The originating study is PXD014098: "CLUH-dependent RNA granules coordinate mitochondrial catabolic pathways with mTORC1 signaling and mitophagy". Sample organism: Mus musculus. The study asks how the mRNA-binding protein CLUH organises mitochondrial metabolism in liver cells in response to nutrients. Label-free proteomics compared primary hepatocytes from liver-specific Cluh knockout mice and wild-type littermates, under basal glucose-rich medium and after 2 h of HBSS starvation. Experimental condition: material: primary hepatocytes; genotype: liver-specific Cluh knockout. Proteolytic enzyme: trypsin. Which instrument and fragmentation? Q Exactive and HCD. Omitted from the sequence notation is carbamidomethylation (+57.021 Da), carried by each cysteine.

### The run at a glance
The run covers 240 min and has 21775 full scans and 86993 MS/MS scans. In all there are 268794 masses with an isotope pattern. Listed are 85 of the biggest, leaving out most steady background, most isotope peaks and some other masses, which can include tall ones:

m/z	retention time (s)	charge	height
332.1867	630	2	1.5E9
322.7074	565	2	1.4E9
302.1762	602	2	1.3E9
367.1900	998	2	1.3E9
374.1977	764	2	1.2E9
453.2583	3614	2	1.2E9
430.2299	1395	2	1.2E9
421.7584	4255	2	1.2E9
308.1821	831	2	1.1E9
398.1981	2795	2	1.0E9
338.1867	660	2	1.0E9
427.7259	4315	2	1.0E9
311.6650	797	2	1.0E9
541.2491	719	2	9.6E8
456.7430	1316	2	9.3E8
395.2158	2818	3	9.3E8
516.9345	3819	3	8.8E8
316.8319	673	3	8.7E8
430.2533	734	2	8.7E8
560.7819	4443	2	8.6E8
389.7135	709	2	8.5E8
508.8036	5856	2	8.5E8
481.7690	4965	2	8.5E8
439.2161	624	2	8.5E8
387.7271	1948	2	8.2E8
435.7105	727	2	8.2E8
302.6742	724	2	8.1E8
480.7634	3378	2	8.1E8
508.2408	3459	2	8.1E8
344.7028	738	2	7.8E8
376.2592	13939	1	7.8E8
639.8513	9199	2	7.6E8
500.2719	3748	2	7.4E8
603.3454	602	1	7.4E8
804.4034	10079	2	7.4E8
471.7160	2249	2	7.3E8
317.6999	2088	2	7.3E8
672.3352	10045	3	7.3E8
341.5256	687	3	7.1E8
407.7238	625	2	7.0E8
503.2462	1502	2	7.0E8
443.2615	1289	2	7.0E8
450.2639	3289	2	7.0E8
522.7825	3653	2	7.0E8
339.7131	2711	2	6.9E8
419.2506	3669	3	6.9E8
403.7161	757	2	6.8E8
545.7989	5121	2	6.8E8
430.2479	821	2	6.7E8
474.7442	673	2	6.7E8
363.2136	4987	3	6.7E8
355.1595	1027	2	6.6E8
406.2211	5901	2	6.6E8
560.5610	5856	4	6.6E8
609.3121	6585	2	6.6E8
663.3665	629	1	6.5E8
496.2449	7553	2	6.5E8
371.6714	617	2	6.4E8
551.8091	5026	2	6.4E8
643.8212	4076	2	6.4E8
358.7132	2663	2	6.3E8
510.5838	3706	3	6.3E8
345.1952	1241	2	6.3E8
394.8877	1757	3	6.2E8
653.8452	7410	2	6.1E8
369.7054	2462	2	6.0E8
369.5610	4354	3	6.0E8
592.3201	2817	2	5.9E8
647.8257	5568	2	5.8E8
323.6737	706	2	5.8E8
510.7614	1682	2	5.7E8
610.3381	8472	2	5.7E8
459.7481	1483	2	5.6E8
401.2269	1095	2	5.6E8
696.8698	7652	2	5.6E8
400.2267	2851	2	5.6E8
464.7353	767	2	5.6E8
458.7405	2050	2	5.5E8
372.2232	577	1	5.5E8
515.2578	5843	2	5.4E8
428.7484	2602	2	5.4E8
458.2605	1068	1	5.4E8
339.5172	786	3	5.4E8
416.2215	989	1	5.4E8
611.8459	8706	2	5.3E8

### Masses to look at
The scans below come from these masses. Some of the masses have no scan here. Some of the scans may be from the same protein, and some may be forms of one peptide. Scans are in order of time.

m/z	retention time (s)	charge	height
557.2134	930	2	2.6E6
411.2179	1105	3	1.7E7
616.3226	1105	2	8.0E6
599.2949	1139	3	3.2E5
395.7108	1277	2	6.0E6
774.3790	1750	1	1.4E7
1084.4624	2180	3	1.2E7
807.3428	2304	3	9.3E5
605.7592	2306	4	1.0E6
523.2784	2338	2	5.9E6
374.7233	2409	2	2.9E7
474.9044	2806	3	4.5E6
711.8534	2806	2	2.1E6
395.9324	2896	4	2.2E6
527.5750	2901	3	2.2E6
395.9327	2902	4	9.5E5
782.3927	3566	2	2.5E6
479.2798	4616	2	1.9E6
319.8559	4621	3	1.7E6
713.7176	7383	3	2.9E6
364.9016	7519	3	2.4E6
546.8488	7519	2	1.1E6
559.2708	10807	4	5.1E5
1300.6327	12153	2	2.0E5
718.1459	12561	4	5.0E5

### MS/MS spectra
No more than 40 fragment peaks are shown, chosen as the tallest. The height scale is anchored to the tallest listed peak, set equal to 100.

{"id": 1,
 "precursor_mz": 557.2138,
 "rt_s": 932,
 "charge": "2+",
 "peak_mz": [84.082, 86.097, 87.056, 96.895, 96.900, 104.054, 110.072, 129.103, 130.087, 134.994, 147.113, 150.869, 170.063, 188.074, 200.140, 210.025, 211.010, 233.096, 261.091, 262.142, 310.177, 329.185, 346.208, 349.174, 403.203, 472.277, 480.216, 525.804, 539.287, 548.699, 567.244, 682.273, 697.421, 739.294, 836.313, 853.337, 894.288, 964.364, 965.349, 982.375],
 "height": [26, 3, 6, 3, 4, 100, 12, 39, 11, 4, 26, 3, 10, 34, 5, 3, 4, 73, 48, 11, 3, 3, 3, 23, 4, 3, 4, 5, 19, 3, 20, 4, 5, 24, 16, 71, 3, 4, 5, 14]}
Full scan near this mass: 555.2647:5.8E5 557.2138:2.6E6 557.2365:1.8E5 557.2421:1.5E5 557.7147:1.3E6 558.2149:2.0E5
Likeliest peptide: MENGDSMSDK 99%
From: Cytochrome P450 4A10 (Cyp4a10, O88833)
Peak labels: 104.05 -> imm(M), 233.10 -> a2, 853.34 -> y8, 261.09 -> b2, 129.10 -> y1-H2O, 147.11 -> y1, 84.08 -> imm(K-NH3), 739.29 -> y7, 349.17 -> y3, 567.24 -> y5, 836.31 -> y8-NH3, 982.38 -> y9, 262.14 -> y2, 130.09 -> y1-NH3, 87.06 -> imm(N), 965.35 -> y9-NH3, 964.36 -> y9-H2O, 480.22 -> y4, 682.27 -> y6, 548.70 -> parent-NH3^2+

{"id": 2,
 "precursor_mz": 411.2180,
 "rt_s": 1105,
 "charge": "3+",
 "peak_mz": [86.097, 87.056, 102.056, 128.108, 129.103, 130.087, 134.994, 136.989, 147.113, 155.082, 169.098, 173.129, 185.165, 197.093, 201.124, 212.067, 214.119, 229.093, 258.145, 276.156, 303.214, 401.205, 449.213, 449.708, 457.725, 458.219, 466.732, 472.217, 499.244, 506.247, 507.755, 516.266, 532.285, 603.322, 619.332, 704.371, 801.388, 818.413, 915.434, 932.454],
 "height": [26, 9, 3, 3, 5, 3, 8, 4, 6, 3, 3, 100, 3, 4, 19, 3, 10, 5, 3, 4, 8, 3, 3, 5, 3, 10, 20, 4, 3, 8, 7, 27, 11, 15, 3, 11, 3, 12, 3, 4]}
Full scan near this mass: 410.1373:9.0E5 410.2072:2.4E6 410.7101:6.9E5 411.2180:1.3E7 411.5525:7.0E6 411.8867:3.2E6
Likeliest peptide: VTEARENERK 90%
From: Dynein axonemal heavy chain 11 (Dnah11, E9Q7N9)
Peak labels: 173.13 -> a2, 516.27 -> y8^2+, 201.12 -> b2, 87.06 -> imm(N), 303.21 -> y2, 507.76 -> y8-NH3^2+, 147.11 -> y1, 129.10 -> y1-H2O, 102.06 -> imm(E), 401.21 -> b4, 130.09 -> y1-NH3

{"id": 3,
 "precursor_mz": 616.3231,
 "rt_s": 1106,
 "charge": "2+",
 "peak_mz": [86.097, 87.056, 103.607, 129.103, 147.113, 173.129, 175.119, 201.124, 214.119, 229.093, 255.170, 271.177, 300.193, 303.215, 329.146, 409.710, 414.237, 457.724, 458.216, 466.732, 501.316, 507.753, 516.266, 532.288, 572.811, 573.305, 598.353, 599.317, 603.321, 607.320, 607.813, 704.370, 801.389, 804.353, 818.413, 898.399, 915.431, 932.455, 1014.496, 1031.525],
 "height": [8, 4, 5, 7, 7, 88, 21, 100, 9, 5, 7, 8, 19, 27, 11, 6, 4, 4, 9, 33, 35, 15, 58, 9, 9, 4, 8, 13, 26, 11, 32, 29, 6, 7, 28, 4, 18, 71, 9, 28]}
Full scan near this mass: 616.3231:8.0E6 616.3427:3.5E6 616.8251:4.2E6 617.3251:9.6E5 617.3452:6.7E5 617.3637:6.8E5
The same neutral mass as scan 2, at another charge and at about the same time. Recurring here: that scan's b2, y1, y2 and y8^2+.
Likeliest peptide: VTEARENERK 90%
From: Dynein axonemal heavy chain 11 (Dnah11, E9Q7N9)
Peak labels: 201.12 -> b2, 173.13 -> a2, 516.27 -> y8^2+, 607.81 -> parent-NH3^2+, 1031.53 -> y8, 303.22 -> y2, 507.75 -> y8-NH3^2+, 607.32 -> parent-H2O^2+, 1014.50 -> y8-NH3, 129.10 -> y1-H2O, 147.11 -> y1, 87.06 -> imm(N)

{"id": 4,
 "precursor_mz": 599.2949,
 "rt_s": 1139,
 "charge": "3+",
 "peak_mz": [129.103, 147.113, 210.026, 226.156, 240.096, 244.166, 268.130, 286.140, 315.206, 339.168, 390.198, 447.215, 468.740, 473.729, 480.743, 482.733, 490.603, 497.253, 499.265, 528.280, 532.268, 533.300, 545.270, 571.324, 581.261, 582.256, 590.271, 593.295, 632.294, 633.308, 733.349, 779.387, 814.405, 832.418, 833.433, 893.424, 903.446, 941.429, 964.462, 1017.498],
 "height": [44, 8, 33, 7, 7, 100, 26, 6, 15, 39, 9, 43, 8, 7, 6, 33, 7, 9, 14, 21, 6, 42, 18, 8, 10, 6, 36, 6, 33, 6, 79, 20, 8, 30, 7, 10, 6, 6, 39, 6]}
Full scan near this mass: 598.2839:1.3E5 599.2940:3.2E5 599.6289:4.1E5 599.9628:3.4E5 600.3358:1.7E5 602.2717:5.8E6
Likeliest peptide: GPARDPGGAGGAVTSSSHSK 90%
From: Protein FAM83H (Fam83h, Q148V8)
Peak labels: 733.35 -> y7, 129.10 -> y1-H2O, 447.22 -> b11^2+, 964.46 -> b12, 632.29 -> y6, 482.73 -> b12^2+, 832.42 -> y8, 779.39 -> b9, 545.27 -> y5, 893.42 -> b11, 497.25 -> b5, 390.20 -> b9^2+, 814.41 -> y8-H2O, 147.11 -> y1, 473.73 -> b12-H2O^2+, 480.74 -> y10^2+, 633.31 -> b7-H2O, 593.30 -> parent-H2O^3+, 532.27 -> b13^2+, 903.45 -> y9, 1017.50 -> y11

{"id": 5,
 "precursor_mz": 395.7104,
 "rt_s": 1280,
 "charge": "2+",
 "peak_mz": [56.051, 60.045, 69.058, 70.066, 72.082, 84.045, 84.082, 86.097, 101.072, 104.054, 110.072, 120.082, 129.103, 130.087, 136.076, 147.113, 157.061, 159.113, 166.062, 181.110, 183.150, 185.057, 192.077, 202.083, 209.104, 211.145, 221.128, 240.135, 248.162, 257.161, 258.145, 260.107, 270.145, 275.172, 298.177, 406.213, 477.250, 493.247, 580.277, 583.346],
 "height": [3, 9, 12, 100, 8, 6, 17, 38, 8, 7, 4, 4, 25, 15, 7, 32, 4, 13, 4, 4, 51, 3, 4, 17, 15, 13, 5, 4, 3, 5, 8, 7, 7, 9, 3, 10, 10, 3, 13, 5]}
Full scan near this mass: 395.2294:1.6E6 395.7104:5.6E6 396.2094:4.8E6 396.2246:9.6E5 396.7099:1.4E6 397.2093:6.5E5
Likeliest peptide: PLSSMQK 98%
From: Golgi integral membrane protein 4 (Golim4, Q8BXA1)
Peak labels: 70.07 -> imm(P), 183.15 -> a2, 86.10 -> imm(L/I), 147.11 -> y1, 129.10 -> y1-H2O, 84.08 -> imm(K-NH3), 130.09 -> y1-NH3, 580.28 -> y5, 211.15 -> b2, 406.21 -> y3, 60.05 -> imm(S), 275.17 -> y2, 258.15 -> y2-NH3, 101.07 -> imm(Q), 260.11 -> internal MQ, 104.05 -> imm(M), 84.05 -> imm(Q-NH3), 257.16 -> y2-H2O, 298.18 -> b3, 493.25 -> y4

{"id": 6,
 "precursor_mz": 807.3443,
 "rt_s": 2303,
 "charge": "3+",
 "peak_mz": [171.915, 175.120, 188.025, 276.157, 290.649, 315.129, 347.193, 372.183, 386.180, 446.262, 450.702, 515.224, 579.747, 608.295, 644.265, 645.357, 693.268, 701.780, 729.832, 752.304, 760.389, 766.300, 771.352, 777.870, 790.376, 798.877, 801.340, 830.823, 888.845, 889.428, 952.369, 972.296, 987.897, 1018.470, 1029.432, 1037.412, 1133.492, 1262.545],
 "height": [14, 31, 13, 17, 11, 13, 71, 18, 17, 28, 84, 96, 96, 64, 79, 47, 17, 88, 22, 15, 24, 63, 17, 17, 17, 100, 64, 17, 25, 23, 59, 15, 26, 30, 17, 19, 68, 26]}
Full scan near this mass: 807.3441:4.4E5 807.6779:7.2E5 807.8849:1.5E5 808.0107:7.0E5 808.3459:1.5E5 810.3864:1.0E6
Likeliest peptide: GRQEHYEEEEDEEDGAAVAEK 99%
From: Golgi integral membrane protein 4 (Golim4, Q8BXA1)
Peak labels: 579.75 -> b9^2+, 515.22 -> b8^2+, 701.78 -> b11^2+, 450.70 -> b7^2+, 644.27 -> b10^2+, 347.19 -> y3, 1133.49 -> y11, 608.30 -> b5, 801.34 -> parent-H2O^3+, 766.30 -> b12^2+, 952.37 -> b16^2+, 645.36 -> y7, 1018.47 -> y10, 446.26 -> y4, 987.90 -> b17^2+, 1262.55 -> y12, 760.39 -> y8, 889.43 -> y9, 1037.41 -> b18^2+, 372.18 -> y8-NH3^2+, 830.82 -> b13^2+, 1029.43 -> b8, 386.18 -> b6^2+, 693.27 -> b11-NH3^2+, 771.35 -> b6, 276.16 -> y2, 752.30 -> y14-NH3^2+, 315.13 -> internal DGAA

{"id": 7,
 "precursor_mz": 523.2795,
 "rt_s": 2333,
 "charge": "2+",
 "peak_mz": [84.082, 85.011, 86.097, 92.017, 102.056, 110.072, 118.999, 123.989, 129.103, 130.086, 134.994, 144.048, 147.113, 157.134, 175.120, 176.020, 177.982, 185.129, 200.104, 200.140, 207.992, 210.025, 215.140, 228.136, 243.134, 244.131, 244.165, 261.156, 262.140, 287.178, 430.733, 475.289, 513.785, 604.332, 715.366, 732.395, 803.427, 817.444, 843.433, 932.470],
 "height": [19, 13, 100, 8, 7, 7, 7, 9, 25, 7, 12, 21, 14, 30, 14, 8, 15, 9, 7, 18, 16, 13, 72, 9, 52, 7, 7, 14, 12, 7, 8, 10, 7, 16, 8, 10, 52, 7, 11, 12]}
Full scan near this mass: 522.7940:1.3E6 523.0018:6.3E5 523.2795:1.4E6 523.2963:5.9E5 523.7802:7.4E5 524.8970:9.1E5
Likeliest peptide: LEAQETLNK 99%
From: Golgi integral membrane protein 4 (Golim4, Q8BXA1)
Peak labels: 86.10 -> imm(L/I), 215.14 -> a2, 803.43 -> y7, 243.13 -> b2, 129.10 -> y1-H2O, 84.08 -> imm(K-NH3), 200.14 -> internal LN-CO, 604.33 -> y5, 147.11 -> y1, 261.16 -> y2, 932.47 -> y8, 475.29 -> y4, 732.40 -> y6, 228.14 -> internal LN, 715.37 -> y6-NH3, 130.09 -> y1-NH3, 200.10 -> internal AQ, 244.13 -> y2-NH3, 102.06 -> imm(E)

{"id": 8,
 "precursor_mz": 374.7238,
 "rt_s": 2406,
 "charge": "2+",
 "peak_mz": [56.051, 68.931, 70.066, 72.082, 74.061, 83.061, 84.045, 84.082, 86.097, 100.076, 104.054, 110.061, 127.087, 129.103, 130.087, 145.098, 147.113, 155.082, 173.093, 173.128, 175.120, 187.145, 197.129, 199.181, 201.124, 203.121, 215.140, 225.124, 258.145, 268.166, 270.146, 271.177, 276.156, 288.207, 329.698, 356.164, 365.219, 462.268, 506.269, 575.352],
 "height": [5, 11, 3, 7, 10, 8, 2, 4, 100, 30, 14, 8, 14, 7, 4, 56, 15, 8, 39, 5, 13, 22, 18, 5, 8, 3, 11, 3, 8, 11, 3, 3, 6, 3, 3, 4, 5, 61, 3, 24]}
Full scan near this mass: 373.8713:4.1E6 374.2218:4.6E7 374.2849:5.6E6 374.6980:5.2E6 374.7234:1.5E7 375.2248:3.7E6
Likeliest peptide: no reliable match

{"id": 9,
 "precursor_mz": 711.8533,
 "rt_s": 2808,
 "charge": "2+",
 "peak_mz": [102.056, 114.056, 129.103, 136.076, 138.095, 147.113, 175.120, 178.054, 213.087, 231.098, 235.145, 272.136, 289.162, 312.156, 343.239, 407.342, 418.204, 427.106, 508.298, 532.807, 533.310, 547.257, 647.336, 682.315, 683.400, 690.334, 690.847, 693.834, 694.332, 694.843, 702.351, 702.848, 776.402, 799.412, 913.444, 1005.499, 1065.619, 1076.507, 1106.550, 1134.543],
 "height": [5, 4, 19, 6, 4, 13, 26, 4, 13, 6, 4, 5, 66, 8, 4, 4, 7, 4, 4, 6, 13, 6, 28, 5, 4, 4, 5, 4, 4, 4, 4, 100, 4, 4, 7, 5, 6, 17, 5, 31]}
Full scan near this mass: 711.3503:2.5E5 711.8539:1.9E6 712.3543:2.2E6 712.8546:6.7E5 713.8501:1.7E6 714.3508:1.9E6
Likeliest peptide: ETVYNLREENR 99%
From: Golgi integral membrane protein 4 (Golim4, Q8BXA1)
Peak labels: 702.85 -> parent-H2O^2+, 289.16 -> y2, 1134.54 -> b9, 647.34 -> y10^2+, 175.12 -> y1, 1076.51 -> y8-NH3, 213.09 -> b2-H2O, 312.16 -> b3-H2O, 418.20 -> y3, 913.44 -> y7-NH3, 136.08 -> imm(Y), 231.10 -> b2, 547.26 -> y4, 102.06 -> a1, 1005.50 -> b8, 272.14 -> y2-NH3, 1106.55 -> a9, 799.41 -> y6-NH3, 702.35 -> b6-H2O

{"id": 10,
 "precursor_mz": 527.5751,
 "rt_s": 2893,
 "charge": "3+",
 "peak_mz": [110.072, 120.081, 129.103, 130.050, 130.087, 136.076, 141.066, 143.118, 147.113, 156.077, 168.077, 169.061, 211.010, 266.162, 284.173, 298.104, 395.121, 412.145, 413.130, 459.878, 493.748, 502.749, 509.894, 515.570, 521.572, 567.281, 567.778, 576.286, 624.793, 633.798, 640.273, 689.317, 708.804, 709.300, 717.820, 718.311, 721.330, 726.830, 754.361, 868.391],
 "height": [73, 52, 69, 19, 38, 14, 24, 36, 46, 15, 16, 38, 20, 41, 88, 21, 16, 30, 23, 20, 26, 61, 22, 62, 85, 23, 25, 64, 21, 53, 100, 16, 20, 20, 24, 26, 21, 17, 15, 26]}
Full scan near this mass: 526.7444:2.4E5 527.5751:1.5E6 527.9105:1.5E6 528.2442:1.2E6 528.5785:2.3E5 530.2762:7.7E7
Likeliest peptide: QGEDFSRTFNDHK 99%
From: Golgi integral membrane protein 4 (Golim4, Q8BXA1)
Peak labels: 640.27 -> b11-H2O^2+, 284.17 -> y2, 521.57 -> parent-H2O^3+, 110.07 -> imm(H), 129.10 -> y1-H2O, 576.29 -> y9^2+, 502.75 -> y8^2+, 633.80 -> y10^2+, 120.08 -> imm(F), 147.11 -> y1, 266.16 -> y2-H2O, 169.06 -> b2-NH3, 130.09 -> y1-NH3, 412.15 -> b4-H2O, 718.31 -> y12-NH3^2+, 493.75 -> y8-H2O^2+, 567.78 -> y9-H2O^2+ M+1, 717.82 -> y12-H2O^2+, 567.28 -> y9-H2O^2+, 413.13 -> b4-NH3, 624.79 -> y10-H2O^2+, 298.10 -> b3-NH3, 709.30 -> b12-NH3^2+, 708.80 -> b12-H2O^2+, 726.83 -> y12^2+, 168.08 -> b2-H2O, 689.32 -> y11-H2O^2+

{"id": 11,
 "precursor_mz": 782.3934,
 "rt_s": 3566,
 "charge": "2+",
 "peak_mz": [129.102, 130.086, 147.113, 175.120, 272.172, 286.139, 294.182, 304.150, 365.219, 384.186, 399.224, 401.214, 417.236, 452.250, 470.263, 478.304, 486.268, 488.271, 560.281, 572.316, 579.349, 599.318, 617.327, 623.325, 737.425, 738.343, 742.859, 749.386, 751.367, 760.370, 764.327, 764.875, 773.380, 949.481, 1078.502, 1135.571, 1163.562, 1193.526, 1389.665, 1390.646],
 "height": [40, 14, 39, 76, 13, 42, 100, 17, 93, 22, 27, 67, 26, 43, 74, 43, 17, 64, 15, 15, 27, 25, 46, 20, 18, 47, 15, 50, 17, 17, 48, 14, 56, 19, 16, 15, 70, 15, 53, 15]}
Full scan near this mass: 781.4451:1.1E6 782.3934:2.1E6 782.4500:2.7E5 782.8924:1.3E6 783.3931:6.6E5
Likeliest peptide: no confident match

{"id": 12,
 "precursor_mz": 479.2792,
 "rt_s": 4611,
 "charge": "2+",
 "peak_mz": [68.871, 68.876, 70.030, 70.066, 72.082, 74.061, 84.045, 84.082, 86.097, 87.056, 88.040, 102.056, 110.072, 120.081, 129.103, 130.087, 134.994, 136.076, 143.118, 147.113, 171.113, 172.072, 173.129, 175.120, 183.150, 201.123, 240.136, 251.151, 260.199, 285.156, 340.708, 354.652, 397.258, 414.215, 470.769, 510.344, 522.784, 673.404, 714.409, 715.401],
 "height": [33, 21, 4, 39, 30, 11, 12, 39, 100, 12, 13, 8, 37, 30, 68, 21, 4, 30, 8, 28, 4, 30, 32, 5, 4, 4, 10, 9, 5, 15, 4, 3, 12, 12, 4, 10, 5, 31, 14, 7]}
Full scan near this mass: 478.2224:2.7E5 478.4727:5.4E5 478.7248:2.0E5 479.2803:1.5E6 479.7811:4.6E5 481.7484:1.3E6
Likeliest peptide: NGIYLHLK 99%
From: Cytochrome P450 4A10 (Cyp4a10, O88833)
Peak labels: 86.10 -> imm(L/I), 129.10 -> y1-H2O, 84.08 -> imm(K-NH3), 110.07 -> imm(H), 673.40 -> y5, 136.08 -> imm(Y), 172.07 -> b2, 147.11 -> y1, 130.09 -> y1-NH3, 285.16 -> b3, 397.26 -> y3, 87.06 -> a1, 414.22 -> internal YLH, 510.34 -> y4, 251.15 -> internal LH, 143.12 -> internal GI-CO, 260.20 -> y2, 470.77 -> parent-NH3^2+, 171.11 -> internal GI

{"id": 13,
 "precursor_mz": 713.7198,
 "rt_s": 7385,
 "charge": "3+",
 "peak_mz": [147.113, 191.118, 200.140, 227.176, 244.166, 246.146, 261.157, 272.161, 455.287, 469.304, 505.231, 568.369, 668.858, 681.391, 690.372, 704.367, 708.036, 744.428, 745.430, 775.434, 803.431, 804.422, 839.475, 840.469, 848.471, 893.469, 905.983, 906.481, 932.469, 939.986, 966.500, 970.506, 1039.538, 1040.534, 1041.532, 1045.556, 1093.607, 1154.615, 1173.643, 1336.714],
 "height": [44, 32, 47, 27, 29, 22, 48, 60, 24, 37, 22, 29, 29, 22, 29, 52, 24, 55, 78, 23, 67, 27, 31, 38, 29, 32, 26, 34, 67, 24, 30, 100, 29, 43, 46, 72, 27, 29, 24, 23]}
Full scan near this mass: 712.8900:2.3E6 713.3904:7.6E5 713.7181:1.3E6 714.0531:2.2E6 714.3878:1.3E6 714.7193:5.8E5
Against scan 7, the neutral mass is about 1093.59 Da heavier. Shared peaks include scan 7's y1, y2 and y8. Moved by the same mass: that scan's b2 to 1336.71 (b11 here).
Likeliest peptide: AKEDFLVYKLEAQETLNK 99%
From: Golgi integral membrane protein 4 (Golim4, Q8BXA1)
Peak labels: 970.51 -> y16^2+, 1045.56 -> y9, 932.47 -> y8, 803.43 -> b7, 704.37 -> b6, 261.16 -> y2, 200.14 -> b2, 147.11 -> y1, 906.48 -> y15^2+ M+1, 839.48 -> y14-H2O^2+, 966.50 -> b8, 848.47 -> y14^2+, 668.86 -> b11^2+, 905.98 -> y15^2+, 708.04 -> parent-NH3^3+, 1173.64 -> y10, 939.99 -> b16^2+, 1336.71 -> b11, 775.43 -> a7, 505.23 -> internal EDFL

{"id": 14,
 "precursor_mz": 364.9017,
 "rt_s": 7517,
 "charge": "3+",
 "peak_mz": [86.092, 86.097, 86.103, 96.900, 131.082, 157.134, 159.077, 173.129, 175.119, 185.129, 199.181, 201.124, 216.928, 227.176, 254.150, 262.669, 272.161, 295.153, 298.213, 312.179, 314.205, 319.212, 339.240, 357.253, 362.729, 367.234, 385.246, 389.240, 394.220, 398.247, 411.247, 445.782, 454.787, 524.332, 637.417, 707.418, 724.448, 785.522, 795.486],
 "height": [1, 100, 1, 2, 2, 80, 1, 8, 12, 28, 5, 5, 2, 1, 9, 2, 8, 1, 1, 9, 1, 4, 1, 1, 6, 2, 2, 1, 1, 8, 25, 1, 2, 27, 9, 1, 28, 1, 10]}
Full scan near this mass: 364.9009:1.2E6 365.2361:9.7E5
Likeliest peptide: ALLASLIVHR 99%
From: Aldehyde dehydrogenase (Aldh3a2, Q99PH4)
Peak labels: 86.10 -> imm(L/I), 157.13 -> a2, 185.13 -> b2, 724.45 -> y6, 524.33 -> y4, 411.25 -> y3, 175.12 -> y1, 795.49 -> y7, 254.15 -> internal LAS-H2O, 312.18 -> y2, 637.42 -> y5, 173.13 -> internal SL-CO, 398.25 -> y7^2+, 272.16 -> internal LAS, 362.73 -> y6^2+, 201.12 -> internal SL, 199.18 -> internal LL-CO, 319.21 -> y5^2+, 262.67 -> y4^2+, 385.25 -> internal LLAS, 131.08 -> internal AS-CO, 454.79 -> y8^2+, 227.18 -> internal LL, 298.21 -> b3, 394.22 -> y3-NH3, 295.15 -> y2-NH3, 445.78 -> y8-H2O^2+, 159.08 -> internal AS, 707.42 -> y6-NH3, 389.24 -> y7-H2O^2+

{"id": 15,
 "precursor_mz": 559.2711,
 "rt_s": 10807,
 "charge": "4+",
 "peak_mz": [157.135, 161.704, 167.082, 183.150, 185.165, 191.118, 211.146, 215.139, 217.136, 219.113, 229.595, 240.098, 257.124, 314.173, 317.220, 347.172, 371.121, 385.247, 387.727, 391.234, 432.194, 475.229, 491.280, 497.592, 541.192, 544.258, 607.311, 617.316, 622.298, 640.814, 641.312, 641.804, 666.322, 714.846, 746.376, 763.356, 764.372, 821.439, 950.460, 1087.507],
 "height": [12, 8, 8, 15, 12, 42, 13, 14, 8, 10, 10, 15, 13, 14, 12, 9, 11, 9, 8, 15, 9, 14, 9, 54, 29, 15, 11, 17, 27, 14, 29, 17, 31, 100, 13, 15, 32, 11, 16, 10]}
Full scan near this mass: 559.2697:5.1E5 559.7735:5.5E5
Likeliest peptide: AFQQFPSPPFHWFFGHEK 99%
From: Cytochrome P450 4A10 (Cyp4a10, O88833)
Peak labels: 714.85 -> y11^2+, 191.12 -> a2, 764.37 -> y6, 666.32 -> y10^2+, 622.30 -> b5, 950.46 -> y7, 544.26 -> y8^2+, 475.23 -> b4, 257.12 -> internal QQ, 219.11 -> b2, 1087.51 -> y8, 347.17 -> b3

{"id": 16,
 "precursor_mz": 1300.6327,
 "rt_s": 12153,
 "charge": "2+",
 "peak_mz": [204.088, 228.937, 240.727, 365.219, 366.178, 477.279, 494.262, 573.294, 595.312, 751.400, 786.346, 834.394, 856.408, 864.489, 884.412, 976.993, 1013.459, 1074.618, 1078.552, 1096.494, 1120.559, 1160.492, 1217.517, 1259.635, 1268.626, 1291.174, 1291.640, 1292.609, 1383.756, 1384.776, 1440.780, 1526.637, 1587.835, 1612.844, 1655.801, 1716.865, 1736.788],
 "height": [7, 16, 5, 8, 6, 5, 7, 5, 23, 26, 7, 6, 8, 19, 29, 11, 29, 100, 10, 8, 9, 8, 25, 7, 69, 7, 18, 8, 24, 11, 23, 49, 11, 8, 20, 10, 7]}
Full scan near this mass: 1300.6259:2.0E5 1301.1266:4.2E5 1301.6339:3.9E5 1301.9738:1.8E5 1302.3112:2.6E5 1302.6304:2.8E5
Likeliest peptide: no peptide assigned

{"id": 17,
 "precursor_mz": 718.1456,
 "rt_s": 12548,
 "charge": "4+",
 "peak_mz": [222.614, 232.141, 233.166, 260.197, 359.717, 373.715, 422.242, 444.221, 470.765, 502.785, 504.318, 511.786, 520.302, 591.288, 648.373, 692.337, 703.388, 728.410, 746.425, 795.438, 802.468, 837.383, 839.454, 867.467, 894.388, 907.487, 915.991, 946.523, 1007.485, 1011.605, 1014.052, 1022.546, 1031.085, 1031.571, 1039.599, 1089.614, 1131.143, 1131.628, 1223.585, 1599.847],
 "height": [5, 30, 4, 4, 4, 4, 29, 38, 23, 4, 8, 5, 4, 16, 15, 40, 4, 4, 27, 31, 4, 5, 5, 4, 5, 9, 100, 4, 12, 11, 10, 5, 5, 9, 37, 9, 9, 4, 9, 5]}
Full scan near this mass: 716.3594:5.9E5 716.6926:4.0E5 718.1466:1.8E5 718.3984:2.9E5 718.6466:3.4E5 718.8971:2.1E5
Likeliest peptide: EALRLYPPVPGIVRELSTSVTFPDGR 90%
From: Cytochrome P450 4A10 (Cyp4a10, O88833)
Peak labels: 915.99 -> y17^2+, 692.34 -> y6, 444.22 -> y4, 1039.60 -> b9, 232.14 -> y2, 422.24 -> b7^2+, 746.43 -> b6, 470.77 -> b8^2+, 591.29 -> y5, 1011.61 -> a9, 1014.05 -> y19^2+, 907.49 -> y17-NH3^2+, 1131.14 -> b21-H2O^2+, 1089.61 -> b20^2+, 1031.57 -> b19-NH3^2+, 1031.09 -> b19-H2O^2+, 511.79 -> b9-NH3^2+, 222.61 -> y4^2+, 520.30 -> b9^2+, 1131.63 -> b21-NH3^2+, 728.41 -> b6-H2O, 867.47 -> y16^2+, 373.72 -> b6^2+

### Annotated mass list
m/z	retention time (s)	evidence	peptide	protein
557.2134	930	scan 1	MENGDSMSDK	Cyp4a10
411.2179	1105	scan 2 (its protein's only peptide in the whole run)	VTEARENERK	Dnah11 (rests on one peptide)
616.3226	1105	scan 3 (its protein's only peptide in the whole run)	VTEARENERK	Dnah11 (rests on one peptide)
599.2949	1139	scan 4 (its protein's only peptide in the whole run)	GPARDPGGAGGAVTSSSHSK	Fam83h (rests on one peptide)
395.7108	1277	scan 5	PLSSMQK	Golim4
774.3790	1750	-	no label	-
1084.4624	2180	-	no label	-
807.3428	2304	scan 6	GRQEHYEEEEDEEDGAAVAEK	Golim4
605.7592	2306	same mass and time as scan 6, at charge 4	GRQEHYEEEEDEEDGAAVAEK	Golim4
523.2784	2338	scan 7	LEAQETLNK	Golim4
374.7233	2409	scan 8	no label	-
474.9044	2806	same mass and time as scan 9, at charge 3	ETVYNLREENR	Golim4
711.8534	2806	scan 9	ETVYNLREENR	Golim4
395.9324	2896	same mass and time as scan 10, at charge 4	QGEDFSRTFNDHK	Golim4
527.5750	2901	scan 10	QGEDFSRTFNDHK	Golim4
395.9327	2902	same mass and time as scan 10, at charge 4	QGEDFSRTFNDHK	Golim4
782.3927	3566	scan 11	no label	-
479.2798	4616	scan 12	NGIYLHLK	Cyp4a10
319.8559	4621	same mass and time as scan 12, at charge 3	NGIYLHLK	Cyp4a10
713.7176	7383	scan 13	AKEDFLVYKLEAQETLNK	Golim4
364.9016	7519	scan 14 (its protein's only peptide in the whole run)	ALLASLIVHR	Aldh3a2 (rests on one peptide)
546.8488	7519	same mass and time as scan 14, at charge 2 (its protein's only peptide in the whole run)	ALLASLIVHR	Aldh3a2 (rests on one peptide)
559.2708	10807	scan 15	AFQQFPSPPFHWFFGHEK	Cyp4a10
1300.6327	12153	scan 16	no label	-
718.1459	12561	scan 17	EALRLYPPVPGIVRELSTSVTFPDGR	Cyp4a10

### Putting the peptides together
- Scans 1, 12, 15 and 17: 4 peptides of Cytochrome P450 4A10 (Cyp4a10, O88833). These scans cover residues 47-64, 299-308, 377-402 and 499-506 of its 509 residues.
- Scans 5, 6, 7, 9, 10 and 13: 6 peptides of Golgi integral membrane protein 4 (Golim4, Q8BXA1). These scans cover residues 85-102, 142-154, 173-183, 270-276 and 628-648 of its 655 residues.